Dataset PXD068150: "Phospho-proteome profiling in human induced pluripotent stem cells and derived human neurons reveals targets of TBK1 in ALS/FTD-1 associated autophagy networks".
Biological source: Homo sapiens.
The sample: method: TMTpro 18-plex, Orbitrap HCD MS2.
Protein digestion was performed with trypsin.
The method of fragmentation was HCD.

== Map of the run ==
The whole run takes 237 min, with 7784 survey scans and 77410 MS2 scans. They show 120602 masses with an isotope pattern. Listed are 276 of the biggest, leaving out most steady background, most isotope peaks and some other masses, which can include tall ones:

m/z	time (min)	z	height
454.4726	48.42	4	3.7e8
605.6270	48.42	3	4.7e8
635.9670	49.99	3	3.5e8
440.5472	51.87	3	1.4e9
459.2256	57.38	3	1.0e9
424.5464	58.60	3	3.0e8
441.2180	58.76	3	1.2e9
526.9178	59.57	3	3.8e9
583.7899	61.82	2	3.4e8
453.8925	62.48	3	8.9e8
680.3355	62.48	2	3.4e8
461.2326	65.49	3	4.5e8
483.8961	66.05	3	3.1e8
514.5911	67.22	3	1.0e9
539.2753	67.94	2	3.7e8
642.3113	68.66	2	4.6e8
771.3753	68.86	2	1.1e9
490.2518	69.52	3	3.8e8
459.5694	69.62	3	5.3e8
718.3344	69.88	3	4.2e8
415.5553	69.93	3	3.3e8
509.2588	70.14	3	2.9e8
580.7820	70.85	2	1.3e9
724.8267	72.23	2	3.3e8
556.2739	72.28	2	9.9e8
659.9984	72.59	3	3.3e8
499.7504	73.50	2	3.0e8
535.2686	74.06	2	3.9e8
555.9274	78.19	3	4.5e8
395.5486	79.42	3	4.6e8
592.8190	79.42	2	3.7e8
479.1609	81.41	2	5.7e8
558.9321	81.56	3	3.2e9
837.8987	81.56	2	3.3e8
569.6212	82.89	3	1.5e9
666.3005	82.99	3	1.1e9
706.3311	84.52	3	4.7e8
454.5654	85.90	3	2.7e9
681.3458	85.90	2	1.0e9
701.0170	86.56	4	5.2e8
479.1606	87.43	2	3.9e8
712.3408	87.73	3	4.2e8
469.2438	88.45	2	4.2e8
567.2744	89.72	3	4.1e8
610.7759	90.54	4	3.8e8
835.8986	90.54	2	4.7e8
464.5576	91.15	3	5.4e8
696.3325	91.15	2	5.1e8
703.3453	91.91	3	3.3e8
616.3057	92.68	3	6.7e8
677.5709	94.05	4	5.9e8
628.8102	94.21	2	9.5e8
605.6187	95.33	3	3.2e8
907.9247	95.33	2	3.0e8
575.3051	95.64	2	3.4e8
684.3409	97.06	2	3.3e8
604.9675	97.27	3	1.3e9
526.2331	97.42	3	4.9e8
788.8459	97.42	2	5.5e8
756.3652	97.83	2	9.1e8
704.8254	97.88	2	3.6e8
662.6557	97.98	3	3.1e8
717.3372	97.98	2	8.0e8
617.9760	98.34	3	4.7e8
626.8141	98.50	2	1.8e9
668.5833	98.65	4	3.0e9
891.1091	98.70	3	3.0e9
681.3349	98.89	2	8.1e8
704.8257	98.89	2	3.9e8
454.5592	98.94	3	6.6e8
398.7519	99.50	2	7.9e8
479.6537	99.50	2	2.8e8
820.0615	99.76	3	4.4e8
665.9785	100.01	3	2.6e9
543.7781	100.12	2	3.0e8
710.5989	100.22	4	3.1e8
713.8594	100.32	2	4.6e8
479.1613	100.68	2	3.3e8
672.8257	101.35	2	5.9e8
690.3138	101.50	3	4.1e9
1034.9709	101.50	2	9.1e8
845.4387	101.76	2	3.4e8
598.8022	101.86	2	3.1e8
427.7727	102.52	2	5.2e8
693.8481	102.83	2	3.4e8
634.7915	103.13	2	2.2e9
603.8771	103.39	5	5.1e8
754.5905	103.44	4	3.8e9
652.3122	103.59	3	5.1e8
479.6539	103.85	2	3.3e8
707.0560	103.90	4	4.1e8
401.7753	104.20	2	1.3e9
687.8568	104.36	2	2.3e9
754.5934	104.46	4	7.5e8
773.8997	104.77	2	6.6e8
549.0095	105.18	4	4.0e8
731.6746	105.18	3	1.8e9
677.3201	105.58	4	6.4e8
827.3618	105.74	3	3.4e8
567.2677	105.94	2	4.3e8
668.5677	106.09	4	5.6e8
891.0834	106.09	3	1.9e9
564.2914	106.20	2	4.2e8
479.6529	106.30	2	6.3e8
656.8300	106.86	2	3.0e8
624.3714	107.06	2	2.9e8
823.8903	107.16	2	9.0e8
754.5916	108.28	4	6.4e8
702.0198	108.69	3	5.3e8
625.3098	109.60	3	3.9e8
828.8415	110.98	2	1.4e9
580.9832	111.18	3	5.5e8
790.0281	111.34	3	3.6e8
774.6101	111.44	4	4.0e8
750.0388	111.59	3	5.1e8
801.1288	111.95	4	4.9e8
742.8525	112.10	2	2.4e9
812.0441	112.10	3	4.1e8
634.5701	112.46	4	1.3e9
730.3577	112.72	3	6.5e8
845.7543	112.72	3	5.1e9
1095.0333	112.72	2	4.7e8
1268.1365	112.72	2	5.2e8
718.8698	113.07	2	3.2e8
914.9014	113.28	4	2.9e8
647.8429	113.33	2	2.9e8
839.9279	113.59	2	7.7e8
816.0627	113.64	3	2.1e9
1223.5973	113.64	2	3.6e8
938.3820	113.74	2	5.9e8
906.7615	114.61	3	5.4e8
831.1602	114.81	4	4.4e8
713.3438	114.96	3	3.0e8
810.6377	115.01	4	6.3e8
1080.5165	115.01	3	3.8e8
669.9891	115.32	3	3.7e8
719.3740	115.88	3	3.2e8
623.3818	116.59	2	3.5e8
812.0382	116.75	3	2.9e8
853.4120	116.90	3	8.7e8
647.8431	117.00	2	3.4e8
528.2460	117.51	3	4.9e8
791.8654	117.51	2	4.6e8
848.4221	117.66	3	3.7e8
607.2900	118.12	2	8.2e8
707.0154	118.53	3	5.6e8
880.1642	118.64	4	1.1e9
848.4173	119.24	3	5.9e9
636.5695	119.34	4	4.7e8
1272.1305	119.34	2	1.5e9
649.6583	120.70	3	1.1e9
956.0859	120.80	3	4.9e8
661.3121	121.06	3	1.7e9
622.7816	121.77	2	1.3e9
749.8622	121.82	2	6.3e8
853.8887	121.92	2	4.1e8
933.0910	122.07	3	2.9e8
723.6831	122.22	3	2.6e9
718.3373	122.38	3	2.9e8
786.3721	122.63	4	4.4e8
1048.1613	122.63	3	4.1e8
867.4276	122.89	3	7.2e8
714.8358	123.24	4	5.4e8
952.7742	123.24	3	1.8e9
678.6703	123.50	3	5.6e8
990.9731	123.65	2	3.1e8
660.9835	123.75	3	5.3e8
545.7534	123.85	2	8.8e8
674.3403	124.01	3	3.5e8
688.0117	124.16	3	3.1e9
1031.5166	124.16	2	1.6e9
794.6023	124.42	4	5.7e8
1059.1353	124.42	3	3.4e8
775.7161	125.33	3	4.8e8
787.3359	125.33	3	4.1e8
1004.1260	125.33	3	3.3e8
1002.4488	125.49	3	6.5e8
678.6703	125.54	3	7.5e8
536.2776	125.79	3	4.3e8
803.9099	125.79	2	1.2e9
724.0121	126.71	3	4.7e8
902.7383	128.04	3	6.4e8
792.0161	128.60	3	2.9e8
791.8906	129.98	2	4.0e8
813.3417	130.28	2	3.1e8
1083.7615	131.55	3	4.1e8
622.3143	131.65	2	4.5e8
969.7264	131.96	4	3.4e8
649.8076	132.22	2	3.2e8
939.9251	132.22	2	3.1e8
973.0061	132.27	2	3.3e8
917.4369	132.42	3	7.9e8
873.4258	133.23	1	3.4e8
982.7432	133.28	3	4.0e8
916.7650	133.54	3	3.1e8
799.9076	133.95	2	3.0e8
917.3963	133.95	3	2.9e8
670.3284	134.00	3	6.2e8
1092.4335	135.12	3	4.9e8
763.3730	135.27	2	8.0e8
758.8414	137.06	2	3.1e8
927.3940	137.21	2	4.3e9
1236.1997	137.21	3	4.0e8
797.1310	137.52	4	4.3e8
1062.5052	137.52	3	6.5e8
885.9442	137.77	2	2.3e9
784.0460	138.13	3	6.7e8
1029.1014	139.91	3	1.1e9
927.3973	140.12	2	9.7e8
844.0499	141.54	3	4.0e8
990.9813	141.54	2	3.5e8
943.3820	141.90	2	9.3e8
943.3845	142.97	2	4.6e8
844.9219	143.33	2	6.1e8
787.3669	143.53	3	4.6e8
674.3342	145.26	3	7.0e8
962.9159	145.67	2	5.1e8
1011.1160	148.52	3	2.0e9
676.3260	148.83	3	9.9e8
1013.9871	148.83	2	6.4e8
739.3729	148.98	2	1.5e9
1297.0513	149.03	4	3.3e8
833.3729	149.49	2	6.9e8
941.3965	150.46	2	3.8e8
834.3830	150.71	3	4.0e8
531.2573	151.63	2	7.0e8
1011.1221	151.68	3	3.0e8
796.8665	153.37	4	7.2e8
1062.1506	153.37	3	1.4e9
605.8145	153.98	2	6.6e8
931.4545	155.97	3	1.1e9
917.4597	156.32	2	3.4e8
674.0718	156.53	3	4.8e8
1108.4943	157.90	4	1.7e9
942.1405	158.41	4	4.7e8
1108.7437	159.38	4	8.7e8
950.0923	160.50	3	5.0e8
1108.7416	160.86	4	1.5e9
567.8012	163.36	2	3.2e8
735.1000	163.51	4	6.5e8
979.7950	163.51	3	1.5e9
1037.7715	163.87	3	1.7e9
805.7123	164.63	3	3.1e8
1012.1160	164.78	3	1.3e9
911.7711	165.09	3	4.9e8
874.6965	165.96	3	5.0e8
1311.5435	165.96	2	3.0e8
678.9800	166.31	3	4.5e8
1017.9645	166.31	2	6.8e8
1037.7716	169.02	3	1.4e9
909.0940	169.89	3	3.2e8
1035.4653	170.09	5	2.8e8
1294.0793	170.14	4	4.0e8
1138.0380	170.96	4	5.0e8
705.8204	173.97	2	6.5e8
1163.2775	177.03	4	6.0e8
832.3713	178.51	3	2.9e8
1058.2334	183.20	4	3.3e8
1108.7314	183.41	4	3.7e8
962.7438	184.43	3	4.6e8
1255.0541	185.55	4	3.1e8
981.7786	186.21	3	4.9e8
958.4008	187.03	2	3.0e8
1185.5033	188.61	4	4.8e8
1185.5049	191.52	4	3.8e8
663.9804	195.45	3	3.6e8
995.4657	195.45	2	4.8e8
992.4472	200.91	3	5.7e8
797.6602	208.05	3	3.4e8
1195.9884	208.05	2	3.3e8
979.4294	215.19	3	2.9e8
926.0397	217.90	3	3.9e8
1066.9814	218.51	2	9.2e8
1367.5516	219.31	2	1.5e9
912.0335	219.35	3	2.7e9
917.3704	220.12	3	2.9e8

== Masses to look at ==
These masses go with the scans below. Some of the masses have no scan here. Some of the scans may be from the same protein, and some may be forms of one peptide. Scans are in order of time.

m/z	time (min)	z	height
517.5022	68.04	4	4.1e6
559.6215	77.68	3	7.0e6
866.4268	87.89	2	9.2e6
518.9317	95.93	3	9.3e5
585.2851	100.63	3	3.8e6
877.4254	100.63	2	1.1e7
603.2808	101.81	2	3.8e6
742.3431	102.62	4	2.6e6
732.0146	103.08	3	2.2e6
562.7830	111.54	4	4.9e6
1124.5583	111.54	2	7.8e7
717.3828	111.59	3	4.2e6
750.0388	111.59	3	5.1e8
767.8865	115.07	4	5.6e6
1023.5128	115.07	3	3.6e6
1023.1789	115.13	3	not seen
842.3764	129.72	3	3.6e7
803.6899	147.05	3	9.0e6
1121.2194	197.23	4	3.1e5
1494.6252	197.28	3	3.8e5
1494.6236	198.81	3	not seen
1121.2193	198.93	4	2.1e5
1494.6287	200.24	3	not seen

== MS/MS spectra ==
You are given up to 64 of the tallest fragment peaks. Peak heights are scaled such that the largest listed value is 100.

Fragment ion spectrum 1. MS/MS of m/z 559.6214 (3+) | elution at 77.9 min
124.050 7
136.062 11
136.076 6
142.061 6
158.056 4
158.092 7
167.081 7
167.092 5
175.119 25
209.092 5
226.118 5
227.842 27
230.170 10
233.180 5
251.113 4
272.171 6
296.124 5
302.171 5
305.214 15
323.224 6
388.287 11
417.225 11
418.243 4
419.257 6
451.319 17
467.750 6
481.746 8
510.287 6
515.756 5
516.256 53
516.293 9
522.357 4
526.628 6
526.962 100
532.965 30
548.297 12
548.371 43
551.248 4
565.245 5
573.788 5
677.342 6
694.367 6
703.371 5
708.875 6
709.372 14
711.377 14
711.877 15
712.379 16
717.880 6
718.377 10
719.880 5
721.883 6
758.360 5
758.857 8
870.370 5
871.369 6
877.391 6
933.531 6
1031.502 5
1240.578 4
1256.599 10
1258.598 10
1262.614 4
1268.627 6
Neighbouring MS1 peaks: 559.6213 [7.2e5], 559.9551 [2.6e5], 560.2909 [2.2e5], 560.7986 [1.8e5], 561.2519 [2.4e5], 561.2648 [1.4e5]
Proposed peptide: [+304.2071]-NEERES[+79.9663]PK[+304.2071] (high, 99%)
Protein: Pleckstrin homology domain-containing family H member 1 (PLEKHH1, Q9ULM0)
Peak assignments:
- 451.32: y1
- 548.37: y2
- 1258.60: y7
- 419.26: b1
- 548.30: b2
- 677.34: b3
- 417.23: b4++
- 481.75: b5++
- 565.25: b6++
- 516.29: y6-H3PO4++
- 1240.58: y7-H2O
- 1031.50: b6-H3PO4
- 516.26: b6-H3PO4++
- 526.96: parent-H3PO4+++
- 305.21: cleaved tag

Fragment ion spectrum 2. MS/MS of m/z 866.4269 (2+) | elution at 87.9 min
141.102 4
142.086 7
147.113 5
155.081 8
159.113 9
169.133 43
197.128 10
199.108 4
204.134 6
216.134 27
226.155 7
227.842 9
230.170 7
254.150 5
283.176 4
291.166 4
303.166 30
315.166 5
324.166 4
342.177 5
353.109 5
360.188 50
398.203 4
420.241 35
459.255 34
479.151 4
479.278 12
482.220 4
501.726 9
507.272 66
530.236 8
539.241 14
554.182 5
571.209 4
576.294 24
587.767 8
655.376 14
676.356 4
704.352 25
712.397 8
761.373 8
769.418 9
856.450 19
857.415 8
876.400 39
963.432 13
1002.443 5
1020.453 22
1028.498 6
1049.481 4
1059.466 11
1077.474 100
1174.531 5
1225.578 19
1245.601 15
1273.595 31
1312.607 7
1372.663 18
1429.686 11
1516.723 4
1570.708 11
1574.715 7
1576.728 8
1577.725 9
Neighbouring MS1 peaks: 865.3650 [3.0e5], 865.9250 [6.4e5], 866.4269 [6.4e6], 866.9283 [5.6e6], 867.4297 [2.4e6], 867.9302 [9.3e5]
Proposed peptide: none found

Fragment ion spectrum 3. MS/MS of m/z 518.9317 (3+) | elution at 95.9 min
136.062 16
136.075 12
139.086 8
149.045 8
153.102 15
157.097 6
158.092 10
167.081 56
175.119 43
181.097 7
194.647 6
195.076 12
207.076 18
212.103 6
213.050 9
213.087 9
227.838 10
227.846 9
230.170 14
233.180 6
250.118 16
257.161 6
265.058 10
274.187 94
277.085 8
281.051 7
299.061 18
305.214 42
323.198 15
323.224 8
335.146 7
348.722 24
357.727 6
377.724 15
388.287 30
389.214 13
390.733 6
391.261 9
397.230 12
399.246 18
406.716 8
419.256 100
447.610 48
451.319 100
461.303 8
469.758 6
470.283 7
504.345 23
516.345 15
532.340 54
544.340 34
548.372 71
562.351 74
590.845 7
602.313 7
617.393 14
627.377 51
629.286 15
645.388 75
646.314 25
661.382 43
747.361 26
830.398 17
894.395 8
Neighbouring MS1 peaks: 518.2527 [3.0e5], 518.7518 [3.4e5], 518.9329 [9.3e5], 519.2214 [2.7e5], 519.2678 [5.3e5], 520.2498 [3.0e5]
Proposed peptide: [+304.2071]-NIEM[+15.9949]TQEDVR (high, 99%)
Protein: U5 small nuclear ribonucleoprotein 200 kDa helicase (SNRNP200, O75643)
Peak assignments:
- 175.12: y1
- 274.19: y2
- 389.21: y3
- 646.31: y5
- 747.36: y6
- 894.40: y7
- 419.26: b1
- 532.34: b2
- 661.38: b3
- 158.09: y1-NH3
- 257.16: y2-NH3
- 629.29: y5-NH3
- 830.40: y7-CH4SO
- 391.26: a1
- 504.35: a2
- 305.21: cleaved tag

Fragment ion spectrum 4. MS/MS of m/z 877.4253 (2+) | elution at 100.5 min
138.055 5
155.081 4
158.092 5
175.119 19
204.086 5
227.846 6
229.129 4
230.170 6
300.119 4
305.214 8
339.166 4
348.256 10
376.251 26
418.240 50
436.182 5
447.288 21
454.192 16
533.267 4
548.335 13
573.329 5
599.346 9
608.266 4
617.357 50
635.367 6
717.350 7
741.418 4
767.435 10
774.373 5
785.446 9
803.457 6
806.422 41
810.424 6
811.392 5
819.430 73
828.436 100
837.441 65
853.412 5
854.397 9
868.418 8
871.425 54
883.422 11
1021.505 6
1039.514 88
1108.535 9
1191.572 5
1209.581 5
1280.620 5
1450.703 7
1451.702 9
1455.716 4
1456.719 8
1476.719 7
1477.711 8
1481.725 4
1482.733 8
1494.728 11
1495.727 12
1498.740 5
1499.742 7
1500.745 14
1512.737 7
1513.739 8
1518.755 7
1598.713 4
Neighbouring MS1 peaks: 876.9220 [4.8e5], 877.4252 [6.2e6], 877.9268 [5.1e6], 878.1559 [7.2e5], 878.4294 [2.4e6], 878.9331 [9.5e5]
Proposed peptide: [+304.2071]-AATS[+79.9663]PAPGPSDATAR (high, 99%)
Protein: Zinc finger CCCH domain-containing protein 3 (ZC3H3, Q8IXZ2)
Peak assignments:
- 175.12: y1
- 418.24: y4
- 533.27: y5
- 717.35: y7
- 774.37: y8
- 871.43: y9
- 1039.51: y11
- 376.25: b1
- 447.29: b2
- 548.34: b3
- 883.42: b6
- 158.09: y1-NH3
- 229.13: y2-NH3
- 853.41: y9-H2O
- 854.40: y9-NH3
- 1021.51: y11-H2O
- 1108.54: y12-H3PO4
- 1209.58: y13-H3PO4
- 1280.62: y14-H3PO4
- 617.36: b4-H3PO4
- 785.45: b6-H3PO4
- 348.26: a1
- 828.44: parent-H3PO4++
- 868.42: parent-H2O++
- 155.08: int(PG)
- 300.12: int(PSD)
- 339.17: int(PGPS)
- 454.19: int(PGPSD)
- 305.21: cleaved tag

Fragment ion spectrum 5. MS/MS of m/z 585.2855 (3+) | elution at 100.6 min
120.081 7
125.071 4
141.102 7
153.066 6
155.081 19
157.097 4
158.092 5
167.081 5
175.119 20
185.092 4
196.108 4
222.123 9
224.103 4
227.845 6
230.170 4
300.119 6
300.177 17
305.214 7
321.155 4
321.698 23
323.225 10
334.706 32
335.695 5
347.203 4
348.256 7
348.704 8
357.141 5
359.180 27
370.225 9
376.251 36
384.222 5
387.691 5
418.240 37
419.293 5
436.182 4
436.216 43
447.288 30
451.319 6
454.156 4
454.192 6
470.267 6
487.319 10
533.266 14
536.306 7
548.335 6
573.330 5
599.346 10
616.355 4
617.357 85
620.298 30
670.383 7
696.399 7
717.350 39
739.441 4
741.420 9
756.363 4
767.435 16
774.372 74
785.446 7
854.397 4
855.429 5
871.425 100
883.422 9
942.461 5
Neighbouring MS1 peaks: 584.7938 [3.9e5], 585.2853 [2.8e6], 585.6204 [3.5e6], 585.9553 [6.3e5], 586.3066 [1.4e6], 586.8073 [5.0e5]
Same neutral mass as scan 4, in a different charge state and at about the same time. Shared peaks include that scan's b3, b6, y1, y4, y5, y7, y8 and y9.
Proposed peptide: [+304.2071]-AATS[+79.9663]PAPGPSDATAR (high, 98%)
Protein: Zinc finger CCCH domain-containing protein 3 (ZC3H3, Q8IXZ2)
Peak assignments:
- 175.12: y1
- 347.20: y3
- 418.24: y4
- 533.27: y5
- 620.30: y6
- 717.35: y7
- 359.18: y7++
- 774.37: y8
- 387.69: y8++
- 871.43: y9
- 436.22: y9++
- 942.46: y10
- 376.25: b1
- 447.29: b2
- 548.34: b3
- 883.42: b6
- 158.09: y1-NH3
- 756.36: y8-H2O
- 854.40: y9-NH3
- 617.36: b4-H3PO4
- 785.45: b6-H3PO4
- 348.26: a1
- 419.29: a2
- 855.43: a6
- 155.08: int(PG)
- 157.10: int(PS-CO)
- 167.08: int(PS-H2O)
- 185.09: int(PS)
- 300.12: int(PSD)
- 357.14: int(GPSD)
- 454.19: int(PGPSD)
- 305.21: cleaved tag

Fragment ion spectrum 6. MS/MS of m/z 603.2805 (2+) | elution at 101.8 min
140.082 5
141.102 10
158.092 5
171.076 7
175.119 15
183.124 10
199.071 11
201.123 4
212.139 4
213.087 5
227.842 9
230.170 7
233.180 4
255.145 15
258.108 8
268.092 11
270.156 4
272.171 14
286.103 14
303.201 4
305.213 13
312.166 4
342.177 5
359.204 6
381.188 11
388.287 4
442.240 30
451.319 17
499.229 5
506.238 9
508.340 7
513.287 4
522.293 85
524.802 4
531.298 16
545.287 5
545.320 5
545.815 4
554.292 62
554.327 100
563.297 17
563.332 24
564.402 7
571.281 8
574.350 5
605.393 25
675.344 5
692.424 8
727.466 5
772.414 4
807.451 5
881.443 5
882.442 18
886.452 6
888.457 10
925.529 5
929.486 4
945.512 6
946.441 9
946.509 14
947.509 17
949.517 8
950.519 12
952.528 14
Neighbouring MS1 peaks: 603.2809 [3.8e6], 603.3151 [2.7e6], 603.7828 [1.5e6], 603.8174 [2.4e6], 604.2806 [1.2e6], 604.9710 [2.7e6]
Proposed peptide: [+304.2071]-LS[+79.9663]DM[+15.9949]SPR (high, 99%)
Protein: Pleckstrin homology domain-containing family H member 1 (PLEKHH1, Q9ULM0) (or a close relative)
Peak assignments:
- 175.12: y1
- 272.17: y2
- 359.20: y3
- 506.24: y4
- 158.09: y1-NH3
- 255.15: y2-NH3
- 342.18: y3-NH3
- 442.24: y4-CH4SO
- 554.29: parent-H3PO4++
- 571.28: parent-CH4SO++
- 305.21: cleaved tag

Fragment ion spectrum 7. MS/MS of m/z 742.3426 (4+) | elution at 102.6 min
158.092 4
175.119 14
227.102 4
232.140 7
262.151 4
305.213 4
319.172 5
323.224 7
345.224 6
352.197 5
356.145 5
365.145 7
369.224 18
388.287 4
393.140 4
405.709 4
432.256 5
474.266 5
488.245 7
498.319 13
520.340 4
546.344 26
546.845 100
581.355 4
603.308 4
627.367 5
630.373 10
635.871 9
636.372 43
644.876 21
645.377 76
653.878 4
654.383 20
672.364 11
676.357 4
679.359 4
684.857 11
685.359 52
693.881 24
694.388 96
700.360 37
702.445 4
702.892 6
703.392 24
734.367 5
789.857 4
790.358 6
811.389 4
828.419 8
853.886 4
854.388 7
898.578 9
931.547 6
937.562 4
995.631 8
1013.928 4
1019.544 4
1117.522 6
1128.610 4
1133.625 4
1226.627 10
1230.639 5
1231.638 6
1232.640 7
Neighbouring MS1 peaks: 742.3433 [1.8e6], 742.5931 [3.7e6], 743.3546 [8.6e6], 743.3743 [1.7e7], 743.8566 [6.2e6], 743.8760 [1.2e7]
Proposed peptide: [+304.2071]-DNQHQGSYSEGAQM[+15.9949]N[+0.9840]GIQPEEIGR (medium, 80%); alternatively other (very low, 20%)
Protein: General vesicular transport factor p115 (USO1, O60763), if the peptide is right
Peak assignments:
- 175.12: y1
- 232.14: y2
- 345.22: y3
- 474.27: y4
- 603.31: y5
- 700.36: y6
- 828.42: y7
- 789.86: b12++
- 853.89: b13++
- 158.09: y1-NH3
- 811.39: y7-NH3
- 405.71: y7-H2O++
- 305.21: cleaved tag
- 790.36: b12++ isotope
- 854.39: b13++ isotope

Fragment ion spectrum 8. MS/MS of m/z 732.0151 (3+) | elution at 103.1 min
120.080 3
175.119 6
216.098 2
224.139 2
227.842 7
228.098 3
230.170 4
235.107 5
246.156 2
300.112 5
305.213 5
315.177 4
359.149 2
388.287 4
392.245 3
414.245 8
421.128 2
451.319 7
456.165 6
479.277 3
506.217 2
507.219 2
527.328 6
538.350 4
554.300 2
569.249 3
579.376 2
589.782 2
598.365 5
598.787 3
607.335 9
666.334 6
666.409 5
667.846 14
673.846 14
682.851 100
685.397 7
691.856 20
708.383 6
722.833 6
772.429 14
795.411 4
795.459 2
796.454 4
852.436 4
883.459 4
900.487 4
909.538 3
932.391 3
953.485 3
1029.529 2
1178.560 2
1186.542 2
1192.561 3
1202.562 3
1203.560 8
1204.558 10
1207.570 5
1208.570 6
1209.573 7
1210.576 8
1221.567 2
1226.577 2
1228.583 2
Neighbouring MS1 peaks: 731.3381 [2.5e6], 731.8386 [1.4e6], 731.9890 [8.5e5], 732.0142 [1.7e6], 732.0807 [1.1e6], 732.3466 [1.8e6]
Proposed peptide: [+304.2071]-SSQTSGTNEQSSAIVS[+79.9663]AR (high, 99%)
Protein: General vesicular transport factor p115 (USO1, O60763)
Peak assignments:
- 175.12: y1
- 246.16: y2
- 392.25: b1
- 479.28: b2
- 607.34: b3
- 708.38: b4
- 795.41: b5
- 852.44: b6
- 953.49: b7
- 315.18: y3-H3PO4
- 414.25: y4-H3PO4
- 527.33: y5-H3PO4
- 598.37: y6-H3PO4
- 685.40: y7-H3PO4
- 772.43: y8-H3PO4
- 900.49: y9-H3PO4
- 1029.53: y10-H3PO4
- 1178.56: b9-H2O
- 305.21: cleaved tag

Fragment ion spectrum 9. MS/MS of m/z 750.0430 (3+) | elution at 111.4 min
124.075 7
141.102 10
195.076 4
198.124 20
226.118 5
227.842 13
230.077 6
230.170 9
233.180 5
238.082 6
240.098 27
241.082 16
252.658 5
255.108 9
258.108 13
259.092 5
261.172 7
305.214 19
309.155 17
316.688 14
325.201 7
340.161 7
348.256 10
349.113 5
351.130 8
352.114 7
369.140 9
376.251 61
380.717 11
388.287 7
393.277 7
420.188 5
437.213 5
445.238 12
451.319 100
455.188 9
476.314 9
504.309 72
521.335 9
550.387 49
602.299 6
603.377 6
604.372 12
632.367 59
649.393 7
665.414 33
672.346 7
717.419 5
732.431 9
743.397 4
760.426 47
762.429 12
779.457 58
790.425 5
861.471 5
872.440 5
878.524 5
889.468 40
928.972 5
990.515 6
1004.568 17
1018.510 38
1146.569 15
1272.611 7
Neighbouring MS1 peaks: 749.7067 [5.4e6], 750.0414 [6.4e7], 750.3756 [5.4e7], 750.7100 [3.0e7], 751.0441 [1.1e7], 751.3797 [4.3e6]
Proposed peptide: [+304.2071]-AQQQEEQGS[+79.9663]VNDVK[+304.2071] (high, 99%)
Protein: Ribosomal biogenesis protein LAS1L (LAS1L, Q9Y4W2)
Peak assignments:
- 451.32: y1
- 550.39: y2
- 665.41: y3
- 779.46: y4
- 878.52: y5
- 376.25: b1
- 504.31: b2
- 632.37: b3
- 760.43: b4
- 889.47: b5
- 1018.51: b6
- 1146.57: b7
- 762.43: y4-NH3
- 1004.57: y7-H3PO4
- 743.40: b4-NH3
- 872.44: b5-NH3
- 1272.61: b9-H3PO4
- 348.26: a1
- 476.31: a2
- 604.37: a3
- 732.43: a4
- 861.47: a5
- 990.52: a6
- 230.08: int(ND)
- 240.10: int(QE-H2O)
- 241.08: int(EE-H2O)
- 258.11: int(QE)
- 259.09: int(EE)
- 305.21: cleaved tag

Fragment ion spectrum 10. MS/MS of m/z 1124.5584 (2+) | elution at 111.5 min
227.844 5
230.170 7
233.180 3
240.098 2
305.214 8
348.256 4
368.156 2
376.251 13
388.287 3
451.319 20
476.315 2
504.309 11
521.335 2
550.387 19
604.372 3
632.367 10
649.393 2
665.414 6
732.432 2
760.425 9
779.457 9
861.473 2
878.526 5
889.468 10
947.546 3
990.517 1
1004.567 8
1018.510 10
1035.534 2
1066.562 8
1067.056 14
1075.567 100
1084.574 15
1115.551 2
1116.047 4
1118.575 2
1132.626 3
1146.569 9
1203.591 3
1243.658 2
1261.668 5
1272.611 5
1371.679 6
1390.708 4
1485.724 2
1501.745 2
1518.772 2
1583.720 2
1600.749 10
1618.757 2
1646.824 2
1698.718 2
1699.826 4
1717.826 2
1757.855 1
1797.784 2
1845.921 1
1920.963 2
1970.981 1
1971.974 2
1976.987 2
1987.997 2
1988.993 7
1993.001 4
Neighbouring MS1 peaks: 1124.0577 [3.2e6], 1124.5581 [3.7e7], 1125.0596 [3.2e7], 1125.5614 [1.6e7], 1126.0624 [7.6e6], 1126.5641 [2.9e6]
Same neutral mass as scan 9, at another charge and at about the same time. Recurring here: scan 9's b5, b6, b7, y1, y2, y3, y4 and y5.
Proposed peptide: [+304.2071]-AQQQEEQGS[+79.9663]VNDVK[+304.2071] (high, 99%)
Protein: Ribosomal biogenesis protein LAS1L (LAS1L, Q9Y4W2)
Peak assignments:
- 451.32: y1
- 550.39: y2
- 665.41: y3
- 779.46: y4
- 878.53: y5
- 376.25: b1
- 504.31: b2
- 632.37: b3
- 760.43: b4
- 889.47: b5
- 1018.51: b6
- 1146.57: b7
- 1203.59: b8
- 1698.72: b12
- 1797.78: b13
- 947.55: y6-H3PO4
- 1004.57: y7-H3PO4
- 1132.63: y8-H3PO4
- 1261.67: y9-H3PO4
- 1390.71: y10-H3PO4
- 1518.77: y11-H3PO4
- 1646.82: y12-H3PO4
- 1272.61: b9-H3PO4
- 1371.68: b10-H3PO4
- 1485.72: b11-H3PO4
- 1600.75: b12-H3PO4
- 1699.83: b13-H3PO4
- 348.26: a1
- 476.32: a2
- 604.37: a3
- 732.43: a4
- 861.47: a5
- 990.52: a6
- 1118.58: a7
- 1075.57: parent-H3PO4++
- 1115.55: parent-H2O++
- 1116.05: parent-NH3++
- 305.21: cleaved tag

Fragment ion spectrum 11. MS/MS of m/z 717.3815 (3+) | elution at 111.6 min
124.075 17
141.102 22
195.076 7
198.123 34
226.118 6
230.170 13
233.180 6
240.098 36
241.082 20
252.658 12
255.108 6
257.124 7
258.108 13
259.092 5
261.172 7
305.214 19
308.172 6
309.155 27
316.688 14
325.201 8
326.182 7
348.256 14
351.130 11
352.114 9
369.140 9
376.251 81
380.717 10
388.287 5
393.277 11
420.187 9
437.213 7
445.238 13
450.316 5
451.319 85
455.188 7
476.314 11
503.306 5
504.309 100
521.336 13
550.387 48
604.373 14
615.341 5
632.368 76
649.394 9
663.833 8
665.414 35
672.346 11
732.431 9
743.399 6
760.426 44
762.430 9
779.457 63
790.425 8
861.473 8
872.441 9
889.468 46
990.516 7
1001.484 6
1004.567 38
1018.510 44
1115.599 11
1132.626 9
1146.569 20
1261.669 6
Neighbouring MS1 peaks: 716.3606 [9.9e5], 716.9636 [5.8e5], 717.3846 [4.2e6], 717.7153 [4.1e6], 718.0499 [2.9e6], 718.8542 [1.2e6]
Against scan 10, the neutral mass is about 97.98 Da lighter. Recurring here: that scan's b4, b5, b6, b7, y1, y2, y3 and y4.
Proposed peptide: [+304.2071]-AQQQEEQGS[-18.0106]VNDVK[+304.2071] (fairly high, 85%); alternatively other (very low, 15%)
Protein: Ribosomal biogenesis protein LAS1L (LAS1L, Q9Y4W2)
Peak assignments:
- 451.32: y1
- 550.39: y2
- 665.41: y3
- 779.46: y4
- 1004.57: y7
- 1132.63: y8
- 1261.67: y9
- 376.25: b1
- 504.31: b2
- 632.37: b3
- 760.43: b4
- 889.47: b5
- 1018.51: b6
- 1146.57: b7
- 762.43: y4-NH3
- 1115.60: y8-NH3
- 615.34: b3-NH3
- 743.40: b4-NH3
- 872.44: b5-NH3
- 1001.48: b6-NH3
- 348.26: a1
- 476.31: a2
- 604.37: a3
- 732.43: a4
- 861.47: a5
- 990.52: a6
- 226.12: int(GS[-18.0106]V)
- 240.10: int(QE-H2O)
- 241.08: int(EE-H2O)
- 255.11: int(QGS[-18.0106])
- 257.12: int(QQ)
- 258.11: int(QE)
- 259.09: int(EE)
- 305.21: cleaved tag

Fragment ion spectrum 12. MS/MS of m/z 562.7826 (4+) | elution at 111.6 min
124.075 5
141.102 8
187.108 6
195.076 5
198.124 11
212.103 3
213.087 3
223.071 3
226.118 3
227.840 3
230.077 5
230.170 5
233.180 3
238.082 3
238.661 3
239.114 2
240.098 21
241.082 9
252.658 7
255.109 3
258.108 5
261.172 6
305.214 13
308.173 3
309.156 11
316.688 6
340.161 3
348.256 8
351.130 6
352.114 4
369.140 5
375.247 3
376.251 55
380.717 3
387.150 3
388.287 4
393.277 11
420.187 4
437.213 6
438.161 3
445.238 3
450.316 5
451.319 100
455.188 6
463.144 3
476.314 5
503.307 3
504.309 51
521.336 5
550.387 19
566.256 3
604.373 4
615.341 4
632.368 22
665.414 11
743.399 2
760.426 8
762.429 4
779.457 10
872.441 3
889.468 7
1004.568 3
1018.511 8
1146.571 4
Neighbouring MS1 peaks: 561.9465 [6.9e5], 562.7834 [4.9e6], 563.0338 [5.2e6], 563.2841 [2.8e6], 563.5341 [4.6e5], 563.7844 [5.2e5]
Same neutral mass as scan 10, at another charge and at about the same time. The peaks in common include scan 10's b4, b5, b6, b7, y1, y2, y3 and y4.
Proposed peptide: [+304.2071]-AQQQEEQGS[+79.9663]VNDVK[+304.2071] (high, 99%)
Protein: Ribosomal biogenesis protein LAS1L (LAS1L, Q9Y4W2)
Peak assignments:
- 451.32: y1
- 550.39: y2
- 665.41: y3
- 779.46: y4
- 376.25: b1
- 504.31: b2
- 632.37: b3
- 760.43: b4
- 889.47: b5
- 1018.51: b6
- 1146.57: b7
- 762.43: y4-NH3
- 1004.57: y7-H3PO4
- 615.34: b3-NH3
- 743.40: b4-NH3
- 872.44: b5-NH3
- 348.26: a1
- 476.31: a2
- 604.37: a3
- 230.08: int(ND)
- 240.10: int(QE-H2O)
- 258.11: int(QE)
- 369.14: int(QEE-H2O)
- 387.15: int(QEE)
- 305.21: cleaved tag

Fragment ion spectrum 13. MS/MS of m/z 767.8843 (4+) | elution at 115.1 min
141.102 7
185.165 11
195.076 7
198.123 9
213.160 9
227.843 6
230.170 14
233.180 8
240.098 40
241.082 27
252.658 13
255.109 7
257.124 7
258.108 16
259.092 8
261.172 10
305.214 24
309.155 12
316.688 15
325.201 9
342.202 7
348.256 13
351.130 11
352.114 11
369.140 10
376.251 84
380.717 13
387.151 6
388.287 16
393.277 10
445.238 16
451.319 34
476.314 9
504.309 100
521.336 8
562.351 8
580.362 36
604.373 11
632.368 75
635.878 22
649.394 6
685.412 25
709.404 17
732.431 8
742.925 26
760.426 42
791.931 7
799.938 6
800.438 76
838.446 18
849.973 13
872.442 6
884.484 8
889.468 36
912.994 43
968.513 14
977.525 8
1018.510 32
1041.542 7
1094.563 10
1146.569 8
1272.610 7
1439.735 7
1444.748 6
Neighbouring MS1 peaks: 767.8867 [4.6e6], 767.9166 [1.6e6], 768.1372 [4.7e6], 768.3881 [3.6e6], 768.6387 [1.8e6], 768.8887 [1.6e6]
Compared with scan 9, the neutral mass is about 820.40 Da heavier. Shared peaks include that scan's b1, b2, b3, b4, b5, b6, b7 and y1.
Proposed peptide: [+304.2071]-AQQQEEQGS[+79.9663]VN[+0.9840]DVK[+304.2071]EEEK[+304.2071] (fairly high, 90%)
Protein: Ribosomal biogenesis protein LAS1L (LAS1L, Q9Y4W2)
Peak assignments:
- 451.32: y1
- 580.36: y2
- 709.40: y3
- 838.45: y4
- 635.88: y5++
- 685.41: y6++
- 742.93: y7++
- 800.44: y8++
- 849.97: y9++
- 376.25: b1
- 504.31: b2
- 632.37: b3
- 760.43: b4
- 889.47: b5
- 1018.51: b6
- 1146.57: b7
- 562.35: y2-H2O
- 791.93: y8-NH3++
- 884.48: y10-H3PO4++
- 912.99: y11-H3PO4++
- 1041.54: y13-H3PO4++
- 872.44: b5-NH3
- 1272.61: b9-H3PO4
- 348.26: a1
- 476.31: a2
- 604.37: a3
- 732.43: a4
- 240.10: int(QE-H2O)
- 241.08: int(EE-H2O)
- 257.12: int(QQ)
- 258.11: int(QE)
- 259.09: int(EE)
- 369.14: int(QEE-H2O)
- 387.15: int(QEE)
- 305.21: cleaved tag

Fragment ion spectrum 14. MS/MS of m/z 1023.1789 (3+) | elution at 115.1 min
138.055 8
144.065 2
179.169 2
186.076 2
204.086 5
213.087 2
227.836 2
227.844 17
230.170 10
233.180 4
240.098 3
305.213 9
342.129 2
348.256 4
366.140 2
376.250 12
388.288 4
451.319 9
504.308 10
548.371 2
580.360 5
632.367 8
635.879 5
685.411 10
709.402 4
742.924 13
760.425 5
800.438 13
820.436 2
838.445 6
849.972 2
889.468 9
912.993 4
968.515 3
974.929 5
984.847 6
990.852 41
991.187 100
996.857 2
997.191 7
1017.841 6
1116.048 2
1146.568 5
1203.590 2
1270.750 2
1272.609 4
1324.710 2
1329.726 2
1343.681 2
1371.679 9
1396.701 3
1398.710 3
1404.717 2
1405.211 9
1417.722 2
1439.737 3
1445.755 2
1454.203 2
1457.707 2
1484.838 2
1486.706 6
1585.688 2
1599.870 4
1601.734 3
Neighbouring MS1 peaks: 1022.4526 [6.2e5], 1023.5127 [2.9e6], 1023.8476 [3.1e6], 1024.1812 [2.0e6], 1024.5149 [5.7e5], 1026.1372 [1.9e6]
Against scan 13, the neutral mass is about 0.99 Da lighter. Shared peaks include scan 13's b7, y1, y2, y3, y4, y5++, y6++ and y7++.
Proposed peptide: [+304.2071]-AQQQEEQGS[+79.9663]VNDVK[+304.2071]EEEK[+304.2071] (fairly high, 90%)
Protein: Ribosomal biogenesis protein LAS1L (LAS1L, Q9Y4W2)
Peak assignments:
- 451.32: y1
- 580.36: y2
- 709.40: y3
- 838.45: y4
- 1270.75: y5
- 635.88: y5++
- 685.41: y6++
- 1484.84: y7
- 742.92: y7++
- 376.25: b1
- 504.31: b2
- 632.37: b3
- 760.43: b4
- 889.47: b5
- 1146.57: b7
- 1203.59: b8
- 820.44: y4-H2O
- 1272.61: b9-H3PO4
- 1371.68: b10-H3PO4
- 348.26: a1
- 305.21: cleaved tag

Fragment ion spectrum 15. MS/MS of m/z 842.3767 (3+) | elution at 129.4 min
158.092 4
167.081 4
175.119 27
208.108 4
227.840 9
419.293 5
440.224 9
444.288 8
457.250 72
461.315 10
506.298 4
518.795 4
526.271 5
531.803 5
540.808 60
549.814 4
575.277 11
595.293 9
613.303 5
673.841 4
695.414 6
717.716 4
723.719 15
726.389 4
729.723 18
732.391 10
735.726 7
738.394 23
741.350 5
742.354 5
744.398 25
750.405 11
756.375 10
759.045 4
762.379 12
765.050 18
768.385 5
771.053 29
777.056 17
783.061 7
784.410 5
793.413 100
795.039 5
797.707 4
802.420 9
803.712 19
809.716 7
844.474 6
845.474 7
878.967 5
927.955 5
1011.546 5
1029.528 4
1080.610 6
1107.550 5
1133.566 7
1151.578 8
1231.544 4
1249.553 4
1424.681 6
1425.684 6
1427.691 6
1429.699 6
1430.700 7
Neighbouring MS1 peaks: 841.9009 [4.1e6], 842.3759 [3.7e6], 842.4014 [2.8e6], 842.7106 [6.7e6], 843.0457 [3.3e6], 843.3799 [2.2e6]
Proposed peptide: [+304.2071]-RPPGPTTS[+79.9663]PASTS[+79.9663]LSS[+79.9663]PGQR (low, 40%); alternatively [+304.2071]-RPPGPTTS[+79.9663]PAS[+79.9663]TSLSS[+79.9663]PGQR (very low, 25%); alternatively [+304.2071]-RPPGPTTS[+79.9663]PAST[+79.9663]SLSS[+79.9663]PGQR (very low, 15%); alternatively other (very low, 20%)
Too few site-determining ions to place the modification firmly.
Protein: 1-phosphatidylinositol 4,5-bisphosphate phosphodiesterase beta-3 (PLCB3, Q01970)
Peak assignments, assuming the first:
- 175.12: y1
- 457.25: y4
- 461.32: b1
- 506.30: b7++
- 673.84: b10++
- 158.09: y1-NH3
- 440.22: y4-NH3
- 526.27: y5-H3PO4
- 613.30: y6-H3PO4
- 726.39: y7-H3PO4
- 1249.55: y12-H3PO4
- 695.41: b4-NH3
- 1080.61: b8-H3PO4
- 540.81: b8-H3PO4++
- 809.72: parent-H3PO4+++

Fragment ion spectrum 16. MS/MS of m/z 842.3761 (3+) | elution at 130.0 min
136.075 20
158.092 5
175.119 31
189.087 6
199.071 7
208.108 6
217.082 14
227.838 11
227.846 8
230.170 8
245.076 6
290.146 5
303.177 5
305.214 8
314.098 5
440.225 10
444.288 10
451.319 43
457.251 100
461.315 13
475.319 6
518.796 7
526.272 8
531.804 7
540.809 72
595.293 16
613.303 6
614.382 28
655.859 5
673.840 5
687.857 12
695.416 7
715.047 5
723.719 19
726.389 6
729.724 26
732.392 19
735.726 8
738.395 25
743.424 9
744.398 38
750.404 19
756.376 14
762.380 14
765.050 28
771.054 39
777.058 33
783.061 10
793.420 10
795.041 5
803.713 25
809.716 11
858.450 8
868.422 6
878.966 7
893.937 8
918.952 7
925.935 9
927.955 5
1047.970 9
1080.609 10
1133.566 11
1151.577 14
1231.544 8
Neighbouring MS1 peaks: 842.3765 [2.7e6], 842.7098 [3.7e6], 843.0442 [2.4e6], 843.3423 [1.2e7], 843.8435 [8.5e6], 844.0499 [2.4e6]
Proposed peptide: [+304.2071]-RPPGPTTS[+79.9663]PASTS[+79.9663]LSS[+79.9663]PGQR (low, 40%); alternatively [+304.2071]-RPPGPTTS[+79.9663]PAS[+79.9663]TSLSS[+79.9663]PGQR (very low, 20%); alternatively [+304.2071]-RPPGPTTS[+79.9663]PAST[+79.9663]SLSS[+79.9663]PGQR (very low, 15%); alternatively other (very low, 25%)
Too few site-determining ions to place the modification firmly.
Protein: 1-phosphatidylinositol 4,5-bisphosphate phosphodiesterase beta-3 (PLCB3, Q01970), if the peptide is right
Peak assignments, assuming the first:
- 175.12: y1
- 303.18: y2
- 457.25: y4
- 461.32: b1
- 673.84: b10++
- 158.09: y1-NH3
- 440.23: y4-NH3
- 526.27: y5-H3PO4
- 613.30: y6-H3PO4
- 726.39: y7-H3PO4
- 695.42: b4-NH3
- 1080.61: b8-H3PO4
- 540.81: b8-H3PO4++
- 809.72: parent-H3PO4+++
- 305.21: cleaved tag

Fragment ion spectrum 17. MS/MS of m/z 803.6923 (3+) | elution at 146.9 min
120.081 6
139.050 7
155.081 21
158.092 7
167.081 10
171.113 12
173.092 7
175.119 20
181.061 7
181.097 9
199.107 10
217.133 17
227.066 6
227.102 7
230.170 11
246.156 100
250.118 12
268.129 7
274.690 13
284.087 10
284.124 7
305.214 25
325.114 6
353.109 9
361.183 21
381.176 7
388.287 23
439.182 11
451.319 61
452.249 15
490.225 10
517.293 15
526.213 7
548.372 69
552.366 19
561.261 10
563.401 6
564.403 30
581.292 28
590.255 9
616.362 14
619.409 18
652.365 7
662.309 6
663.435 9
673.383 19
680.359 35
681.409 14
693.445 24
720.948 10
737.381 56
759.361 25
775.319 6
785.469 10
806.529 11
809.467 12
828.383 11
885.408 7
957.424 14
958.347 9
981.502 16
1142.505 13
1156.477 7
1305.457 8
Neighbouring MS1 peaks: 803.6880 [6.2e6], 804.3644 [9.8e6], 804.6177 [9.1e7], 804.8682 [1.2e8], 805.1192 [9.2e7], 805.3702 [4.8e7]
Proposed peptide: [+304.2071]-M[+15.9949]EVGPFST[+79.9663]GQESPTAEN[+0.9840]AR (medium, 65%); alternatively other (very low, 35%)
Protein: Ribosomal biogenesis protein LAS1L (LAS1L, Q9Y4W2), if the peptide is right
Peak assignments:
- 175.12: y1
- 246.16: y2
- 361.18: y3
- 181.10: y3++
- 490.23: y4
- 561.26: y5
- 662.31: y6
- 759.36: y7
- 452.25: b1
- 581.29: b2
- 680.36: b3
- 737.38: b4
- 981.50: b6
- 158.09: y1-NH3
- 828.38: y8-H2O
- 957.42: y9-H2O
- 1142.51: y11-H2O
- 517.29: b2-CH4SO
- 616.36: b3-CH4SO
- 673.38: b4-CH4SO
- 652.37: a3
- 120.08: immonium F
- 305.21: cleaved tag

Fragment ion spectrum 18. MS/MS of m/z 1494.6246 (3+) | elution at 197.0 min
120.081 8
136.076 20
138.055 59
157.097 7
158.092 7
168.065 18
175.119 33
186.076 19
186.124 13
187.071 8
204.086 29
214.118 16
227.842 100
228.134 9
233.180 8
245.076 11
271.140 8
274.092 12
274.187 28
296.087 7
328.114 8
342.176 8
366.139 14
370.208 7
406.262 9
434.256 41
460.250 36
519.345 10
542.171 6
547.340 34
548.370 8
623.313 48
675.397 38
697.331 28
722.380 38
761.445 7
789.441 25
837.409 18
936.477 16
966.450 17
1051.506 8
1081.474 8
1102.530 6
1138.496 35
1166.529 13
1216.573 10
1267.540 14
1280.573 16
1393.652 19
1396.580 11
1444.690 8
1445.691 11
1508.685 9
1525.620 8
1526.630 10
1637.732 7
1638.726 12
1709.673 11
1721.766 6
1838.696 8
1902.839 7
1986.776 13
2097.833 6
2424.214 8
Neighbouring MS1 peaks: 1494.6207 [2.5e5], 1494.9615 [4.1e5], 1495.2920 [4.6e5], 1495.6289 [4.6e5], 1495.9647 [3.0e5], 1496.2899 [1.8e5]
Proposed peptide: [+304.2071]-EIQNM[+15.9949]DDNIDETYGVNVQFES[+79.9663]DEEEGDEDVYGEVR (fairly high, 85%); alternatively [+304.2071]-EIQNM[+15.9949]DDNIDET[+79.9663]YGVNVQFESDEEEGDEDVYGEVR (very low, 10%)
Too few site-determining ions to place the modification firmly.
Protein: U5 small nuclear ribonucleoprotein 200 kDa helicase (SNRNP200, O75643)
Peak assignments, assuming the first:
- 175.12: y1
- 274.19: y2
- 460.25: y4
- 623.31: y5
- 722.38: y6
- 837.41: y7
- 966.45: y8
- 1081.47: y9
- 1138.50: y10
- 1267.54: y11
- 1396.58: y12
- 1525.62: y13
- 434.26: b1
- 547.34: b2
- 675.40: b3
- 789.44: b4
- 936.48: b5
- 1051.51: b6
- 1166.53: b7
- 1280.57: b8
- 1393.65: b9
- 1508.69: b10
- 1637.73: b11
- 158.09: y1-NH3
- 1709.67: y15-H3PO4
- 1102.53: b7-CH4SO
- 1216.57: b8-CH4SO
- 1444.69: b10-CH4SO
- 406.26: a1
- 519.35: a2
- 761.45: a4
- 157.10: int(GV)
- 186.12: int(VN-CO)
- 187.07: int(EG)
- 214.12: int(VN)
- 228.13: int(NI)
- 245.08: int(DE)
- 271.14: int(GVN)
- 342.18: int(NVQ)
- 370.21: int(GVNV)
- 120.08: immonium F
- 136.08: immonium Y
- 1445.69: b10-CH4SO isotope
- 1526.63: y13 isotope
- 1638.73: b11 isotope

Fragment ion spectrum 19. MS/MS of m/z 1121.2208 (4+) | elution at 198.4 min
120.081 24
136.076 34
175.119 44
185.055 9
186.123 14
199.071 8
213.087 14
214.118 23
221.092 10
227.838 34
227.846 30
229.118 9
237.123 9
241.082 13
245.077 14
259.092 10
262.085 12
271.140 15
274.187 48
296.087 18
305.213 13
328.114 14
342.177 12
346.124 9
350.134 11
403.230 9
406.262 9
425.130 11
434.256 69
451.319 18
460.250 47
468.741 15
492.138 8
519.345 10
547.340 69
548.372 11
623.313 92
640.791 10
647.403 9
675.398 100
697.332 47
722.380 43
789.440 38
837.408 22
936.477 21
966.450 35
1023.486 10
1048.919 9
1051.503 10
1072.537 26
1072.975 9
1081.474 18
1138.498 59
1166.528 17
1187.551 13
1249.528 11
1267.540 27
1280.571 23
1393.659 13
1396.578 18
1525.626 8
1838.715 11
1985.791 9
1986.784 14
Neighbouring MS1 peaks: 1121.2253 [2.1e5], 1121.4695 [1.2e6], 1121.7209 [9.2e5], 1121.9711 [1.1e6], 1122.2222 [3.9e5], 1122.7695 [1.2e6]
Same neutral mass as scan 18, at another charge. Recurring here: scan 18's y6, y7, y8, y9, y10, y11, y12 and y13.
Proposed peptide: [+304.2071]-EIQNM[+15.9949]DDNIDETYGVNVQFES[+79.9663]DEEEGDEDVYGEVR (medium, 75%); alternatively [+304.2071]-EIQNM[+15.9949]DDNIDET[+79.9663]YGVNVQFESDEEEGDEDVYGEVR (very low, 20%)
Too few site-determining ions to place the modification firmly.
Protein: U5 small nuclear ribonucleoprotein 200 kDa helicase (SNRNP200, O75643)
Peak assignments, assuming the first:
- 175.12: y1
- 274.19: y2
- 403.23: y3
- 460.25: y4
- 623.31: y5
- 722.38: y6
- 837.41: y7
- 966.45: y8
- 1081.47: y9
- 1138.50: y10
- 1267.54: y11
- 1396.58: y12
- 1525.63: y13
- 434.26: b1
- 547.34: b2
- 675.40: b3
- 789.44: b4
- 936.48: b5
- 1051.50: b6
- 1166.53: b7
- 1280.57: b8
- 1393.66: b9
- 1249.53: y11-H2O
- 1838.72: y16-H3PO4
- 1985.79: y17-H3PO4
- 406.26: a1
- 519.35: a2
- 647.40: a3
- 186.12: int(VN-CO)
- 214.12: int(VN)
- 221.09: int(YG)
- 229.12: int(ID)
- 241.08: int(EE-H2O)
- 245.08: int(DE)
- 259.09: int(EE)
- 262.09: int(NM[+15.9949])
- 271.14: int(GVN)
- 328.11: int(DET-H2O)
- 342.18: int(NVQ)
- 346.12: int(DET)
- 350.13: int(YGE)
- 492.14: int(NM[+15.9949]DD)
- 120.08: immonium F
- 136.08: immonium Y
- 305.21: cleaved tag
- 1986.78: y17-H3PO4 isotope

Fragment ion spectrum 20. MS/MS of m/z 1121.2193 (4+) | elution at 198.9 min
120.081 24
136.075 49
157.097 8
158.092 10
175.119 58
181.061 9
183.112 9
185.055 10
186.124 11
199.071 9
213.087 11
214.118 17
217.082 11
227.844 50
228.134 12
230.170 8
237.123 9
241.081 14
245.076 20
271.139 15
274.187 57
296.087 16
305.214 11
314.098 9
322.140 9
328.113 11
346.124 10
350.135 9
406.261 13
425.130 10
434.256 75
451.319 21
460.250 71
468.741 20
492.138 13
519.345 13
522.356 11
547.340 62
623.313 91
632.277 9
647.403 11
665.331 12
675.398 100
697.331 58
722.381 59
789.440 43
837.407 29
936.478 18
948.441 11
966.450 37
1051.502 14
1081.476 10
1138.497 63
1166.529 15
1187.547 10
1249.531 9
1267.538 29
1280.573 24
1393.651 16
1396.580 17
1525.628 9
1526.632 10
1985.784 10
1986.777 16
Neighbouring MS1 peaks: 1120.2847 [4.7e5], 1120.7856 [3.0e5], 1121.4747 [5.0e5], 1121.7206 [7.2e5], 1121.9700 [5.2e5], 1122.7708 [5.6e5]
Same neutral mass as scan 18, in a different charge state, but 2 min later. Shared peaks include that scan's y6, y7, y8, y9, y10, y11, y12 and y13.
Proposed peptide: [+304.2071]-EIQNM[+15.9949]DDNIDETYGVNVQFES[+79.9663]DEEEGDEDVYGEVR (medium, 70%); alternatively [+304.2071]-EIQNM[+15.9949]DDNIDET[+79.9663]YGVNVQFESDEEEGDEDVYGEVR (very low, 25%)
Too few site-determining ions to place the modification firmly.
Protein: U5 small nuclear ribonucleoprotein 200 kDa helicase (SNRNP200, O75643)
Peak assignments, assuming the first:
- 175.12: y1
- 274.19: y2
- 460.25: y4
- 623.31: y5
- 722.38: y6
- 837.41: y7
- 966.45: y8
- 1081.48: y9
- 1138.50: y10
- 1267.54: y11
- 1396.58: y12
- 1525.63: y13
- 434.26: b1
- 547.34: b2
- 675.40: b3
- 789.44: b4
- 936.48: b5
- 1051.50: b6
- 1166.53: b7
- 1280.57: b8
- 1393.65: b9
- 158.09: y1-NH3
- 948.44: y8-H2O
- 1249.53: y11-H2O
- 1985.78: y17-H3PO4
- 406.26: a1
- 519.35: a2
- 647.40: a3
- 157.10: int(GV)
- 186.12: int(VN-CO)
- 214.12: int(VN)
- 217.08: int(DE-CO)
- 228.13: int(NI)
- 245.08: int(DE)
- 271.14: int(GVN)
- 322.14: int(TYG)
- 328.11: int(DET-H2O)
- 346.12: int(DET)
- 350.14: int(YGE)
- 492.14: int(NM[+15.9949]DD)
- 120.08: immonium F
- 136.08: immonium Y
- 305.21: cleaved tag
- 1526.63: y13 isotope
- 1986.78: y17-H3PO4 isotope

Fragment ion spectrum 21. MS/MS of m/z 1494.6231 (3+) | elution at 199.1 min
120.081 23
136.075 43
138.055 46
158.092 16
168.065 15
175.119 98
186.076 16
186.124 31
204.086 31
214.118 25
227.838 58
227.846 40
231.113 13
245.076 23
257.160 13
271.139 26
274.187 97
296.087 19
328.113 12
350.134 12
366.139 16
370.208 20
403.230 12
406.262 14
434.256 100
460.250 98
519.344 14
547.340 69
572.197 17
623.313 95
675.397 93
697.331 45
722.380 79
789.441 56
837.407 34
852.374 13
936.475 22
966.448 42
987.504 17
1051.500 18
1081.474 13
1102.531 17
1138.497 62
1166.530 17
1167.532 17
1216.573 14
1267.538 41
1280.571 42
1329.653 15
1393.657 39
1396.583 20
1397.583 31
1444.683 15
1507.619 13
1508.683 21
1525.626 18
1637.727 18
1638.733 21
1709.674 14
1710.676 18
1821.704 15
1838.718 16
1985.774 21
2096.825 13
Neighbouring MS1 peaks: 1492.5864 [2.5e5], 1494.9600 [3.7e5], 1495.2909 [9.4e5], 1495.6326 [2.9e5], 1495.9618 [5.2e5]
Same precursor as scan 18, but 2 min later. Shared peaks include that scan's y6, y7, y8, y9, y10, y11, y12 and y13.
Proposed peptide: [+304.2071]-EIQNM[+15.9949]DDNIDETYGVNVQFES[+79.9663]DEEEGDEDVYGEVR (fairly high, 95%)
Protein: U5 small nuclear ribonucleoprotein 200 kDa helicase (SNRNP200, O75643)
Peak assignments:
- 175.12: y1
- 274.19: y2
- 403.23: y3
- 460.25: y4
- 623.31: y5
- 722.38: y6
- 837.41: y7
- 966.45: y8
- 1081.47: y9
- 1138.50: y10
- 1267.54: y11
- 1396.58: y12
- 1525.63: y13
- 434.26: b1
- 547.34: b2
- 675.40: b3
- 789.44: b4
- 936.48: b5
- 1051.50: b6
- 1166.53: b7
- 1280.57: b8
- 1393.66: b9
- 1508.68: b10
- 1637.73: b11
- 158.09: y1-NH3
- 257.16: y2-NH3
- 1507.62: y13-H2O
- 1709.67: y15-H3PO4
- 1838.72: y16-H3PO4
- 1985.77: y17-H3PO4
- 987.50: b6-CH4SO
- 1102.53: b7-CH4SO
- 1216.57: b8-CH4SO
- 1329.65: b9-CH4SO
- 1444.68: b10-CH4SO
- 406.26: a1
- 519.34: a2
- 186.12: int(VN-CO)
- 214.12: int(VN)
- 245.08: int(DE)
- 271.14: int(GVN)
- 350.13: int(YGE)
- 370.21: int(GVNV)
- 120.08: immonium F
- 136.08: immonium Y
- 1167.53: b7 isotope
- 1397.58: y12 isotope
- 1638.73: b11 isotope
- 1710.68: y15-H3PO4 isotope

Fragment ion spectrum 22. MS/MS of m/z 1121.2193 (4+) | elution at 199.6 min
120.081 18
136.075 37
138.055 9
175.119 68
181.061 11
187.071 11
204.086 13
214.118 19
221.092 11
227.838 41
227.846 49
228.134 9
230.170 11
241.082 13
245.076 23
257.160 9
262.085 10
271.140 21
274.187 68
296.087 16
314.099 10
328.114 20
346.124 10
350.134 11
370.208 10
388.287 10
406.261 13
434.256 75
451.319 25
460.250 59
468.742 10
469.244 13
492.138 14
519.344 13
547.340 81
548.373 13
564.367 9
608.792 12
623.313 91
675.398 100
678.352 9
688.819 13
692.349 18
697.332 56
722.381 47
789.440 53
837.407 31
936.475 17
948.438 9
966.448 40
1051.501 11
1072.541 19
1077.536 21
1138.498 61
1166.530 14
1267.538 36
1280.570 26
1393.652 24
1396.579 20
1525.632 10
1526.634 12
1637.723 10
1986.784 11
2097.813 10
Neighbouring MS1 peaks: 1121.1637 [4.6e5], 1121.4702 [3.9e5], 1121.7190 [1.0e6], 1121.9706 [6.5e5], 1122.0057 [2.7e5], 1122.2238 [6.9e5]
Same neutral mass as scan 21, at another charge and at about the same time. Shared peaks include scan 21's y5, y6, y7, y8, y10, y11, y12 and y13.
Proposed peptide: [+304.2071]-EIQNM[+15.9949]DDNIDETYGVNVQFES[+79.9663]DEEEGDEDVYGEVR (low, 60%); alternatively [+304.2071]-EIQNM[+15.9949]DDNIDET[+79.9663]YGVNVQFESDEEEGDEDVYGEVR (very low, 35%)
Too few site-determining ions to place the modification firmly.
Protein: U5 small nuclear ribonucleoprotein 200 kDa helicase (SNRNP200, O75643)
Peak assignments, assuming the first:
- 175.12: y1
- 274.19: y2
- 460.25: y4
- 623.31: y5
- 722.38: y6
- 837.41: y7
- 966.45: y8
- 1138.50: y10
- 1267.54: y11
- 1396.58: y12
- 1525.63: y13
- 434.26: b1
- 547.34: b2
- 675.40: b3
- 789.44: b4
- 936.48: b5
- 1051.50: b6
- 1166.53: b7
- 1280.57: b8
- 1393.65: b9
- 1637.72: b11
- 257.16: y2-NH3
- 948.44: y8-H2O
- 406.26: a1
- 519.34: a2
- 187.07: int(EG)
- 214.12: int(VN)
- 221.09: int(YG)
- 228.13: int(NI)
- 245.08: int(DE)
- 262.09: int(NM[+15.9949])
- 271.14: int(GVN)
- 328.11: int(DET-H2O)
- 346.12: int(DET)
- 350.13: int(YGE)
- 370.21: int(GVNV)
- 492.14: int(NM[+15.9949]DD)
- 120.08: immonium F
- 136.08: immonium Y
- 1526.63: y13 isotope

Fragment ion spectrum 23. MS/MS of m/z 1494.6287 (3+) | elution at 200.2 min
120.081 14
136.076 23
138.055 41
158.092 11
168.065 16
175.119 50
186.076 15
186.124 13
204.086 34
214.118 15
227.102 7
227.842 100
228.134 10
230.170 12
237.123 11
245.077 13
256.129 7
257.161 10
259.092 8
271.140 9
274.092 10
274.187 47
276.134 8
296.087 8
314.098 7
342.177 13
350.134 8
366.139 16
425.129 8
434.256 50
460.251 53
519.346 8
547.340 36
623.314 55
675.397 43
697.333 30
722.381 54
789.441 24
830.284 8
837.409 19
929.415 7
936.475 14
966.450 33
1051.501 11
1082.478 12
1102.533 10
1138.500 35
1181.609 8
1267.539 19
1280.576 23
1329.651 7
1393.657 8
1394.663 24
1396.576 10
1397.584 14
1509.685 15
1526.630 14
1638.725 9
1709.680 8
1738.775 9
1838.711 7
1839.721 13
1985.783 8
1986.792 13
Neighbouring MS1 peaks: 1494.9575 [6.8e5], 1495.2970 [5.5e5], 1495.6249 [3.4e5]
The same precursor as scan 18, but 3 min later. The peaks in common include that scan's y4, y5, y6, y7, y8, y10, y11 and y12.
Proposed peptide: [+304.2071]-EIQNM[+15.9949]DDNIDETYGVNVQFES[+79.9663]DEEEGDEDVYGEVR (high, 98%)
Protein: U5 small nuclear ribonucleoprotein 200 kDa helicase (SNRNP200, O75643)
Peak assignments:
- 175.12: y1
- 274.19: y2
- 460.25: y4
- 623.31: y5
- 722.38: y6
- 837.41: y7
- 966.45: y8
- 1138.50: y10
- 1267.54: y11
- 1396.58: y12
- 434.26: b1
- 547.34: b2
- 675.40: b3
- 789.44: b4
- 936.48: b5
- 1051.50: b6
- 1280.58: b8
- 1393.66: b9
- 1738.78: b12
- 158.09: y1-NH3
- 257.16: y2-NH3
- 1709.68: y15-H3PO4
- 1838.71: y16-H3PO4
- 1985.78: y17-H3PO4
- 1102.53: b7-CH4SO
- 1329.65: b9-CH4SO
- 519.35: a2
- 186.12: int(VN-CO)
- 214.12: int(VN)
- 228.13: int(NI)
- 245.08: int(DE)
- 259.09: int(EE)
- 271.14: int(GVN)
- 276.13: int(QF)
- 342.18: int(NVQ)
- 350.13: int(YGE)
- 120.08: immonium F
- 136.08: immonium Y
- 1397.58: y12 isotope
- 1839.72: y16-H3PO4 isotope
- 1986.79: y17-H3PO4 isotope

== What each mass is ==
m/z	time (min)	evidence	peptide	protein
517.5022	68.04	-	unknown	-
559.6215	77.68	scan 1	[+304.2071]-NEERES[+79.9663]PK[+304.2071]	PLEKHH1
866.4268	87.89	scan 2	unknown	-
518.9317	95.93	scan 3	[+304.2071]-NIEM[+15.9949]TQEDVR	SNRNP200
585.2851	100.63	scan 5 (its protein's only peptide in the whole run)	[+304.2071]-AATS[+79.9663]PAPGPSDATAR	ZC3H3 (rests on one peptide)
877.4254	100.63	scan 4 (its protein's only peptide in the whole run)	[+304.2071]-AATS[+79.9663]PAPGPSDATAR	ZC3H3 (rests on one peptide)
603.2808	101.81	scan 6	[+304.2071]-LS[+79.9663]DM[+15.9949]SPR	PLEKHH1 (or a close relative)
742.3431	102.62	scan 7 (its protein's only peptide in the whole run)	[+304.2071]-DNQHQGSYSEGAQM[+15.9949]N[+0.9840]GIQPEEIGR (uncertain)	USO1, if the peptide is right (rests on one peptide)
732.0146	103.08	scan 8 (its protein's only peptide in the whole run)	[+304.2071]-SSQTSGTNEQSSAIVS[+79.9663]AR	USO1 (rests on one peptide)
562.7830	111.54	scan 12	[+304.2071]-AQQQEEQGS[+79.9663]VNDVK[+304.2071]	LAS1L
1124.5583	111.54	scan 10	[+304.2071]-AQQQEEQGS[+79.9663]VNDVK[+304.2071]	LAS1L
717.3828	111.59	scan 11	[+304.2071]-AQQQEEQGS[-18.0106]VNDVK[+304.2071]	LAS1L
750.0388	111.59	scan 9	[+304.2071]-AQQQEEQGS[+79.9663]VNDVK[+304.2071]	LAS1L
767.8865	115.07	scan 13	[+304.2071]-AQQQEEQGS[+79.9663]VN[+0.9840]DVK[+304.2071]EEEK[+304.2071]	LAS1L
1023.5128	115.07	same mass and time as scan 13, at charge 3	[+304.2071]-AQQQEEQGS[+79.9663]VN[+0.9840]DVK[+304.2071]EEEK[+304.2071]	LAS1L
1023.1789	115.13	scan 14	[+304.2071]-AQQQEEQGS[+79.9663]VNDVK[+304.2071]EEEK[+304.2071]	LAS1L
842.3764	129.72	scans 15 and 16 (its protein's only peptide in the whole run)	[+304.2071]-RPPGPTTS[+79.9663]PASTS[+79.9663]LSS[+79.9663]PGQR (site uncertain)	PLCB3 (rests on one peptide)
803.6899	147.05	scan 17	[+304.2071]-M[+15.9949]EVGPFST[+79.9663]GQESPTAEN[+0.9840]AR (uncertain)	LAS1L, if the peptide is right
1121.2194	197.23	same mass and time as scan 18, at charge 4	[+304.2071]-EIQNM[+15.9949]DDNIDETYGVNVQFES[+79.9663]DEEEGDEDVYGEVR (site uncertain)	SNRNP200
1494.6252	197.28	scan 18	[+304.2071]-EIQNM[+15.9949]DDNIDETYGVNVQFES[+79.9663]DEEEGDEDVYGEVR (site uncertain)	SNRNP200
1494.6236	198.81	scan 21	[+304.2071]-EIQNM[+15.9949]DDNIDETYGVNVQFES[+79.9663]DEEEGDEDVYGEVR	SNRNP200
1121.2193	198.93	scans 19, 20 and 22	[+304.2071]-EIQNM[+15.9949]DDNIDETYGVNVQFES[+79.9663]DEEEGDEDVYGEVR (site uncertain)	SNRNP200
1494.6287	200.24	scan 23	[+304.2071]-EIQNM[+15.9949]DDNIDETYGVNVQFES[+79.9663]DEEEGDEDVYGEVR	SNRNP200

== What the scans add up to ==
- Scans 1 and 6: 2 peptides of Pleckstrin homology domain-containing family H member 1 (PLEKHH1, Q9ULM0). These scans cover residues 388-395 and 435-441 of its 1364 residues. 1 of the peptides could also come from a close relative.
- Scans 3, 18, 19, 20, 21, 22 and 23: 2 peptides of U5 small nuclear ribonucleoprotein 200 kDa helicase (SNRNP200, O75643). These scans cover residues 187-221 and 638-647 of its 2136 residues.
- Scans 9, 10, 11, 12, 13 and 14: 2 peptides of Ribosomal biogenesis protein LAS1L (LAS1L, Q9Y4W2). These scans cover residues 552-569 of its 734 residues. Scan 17 may belong here too.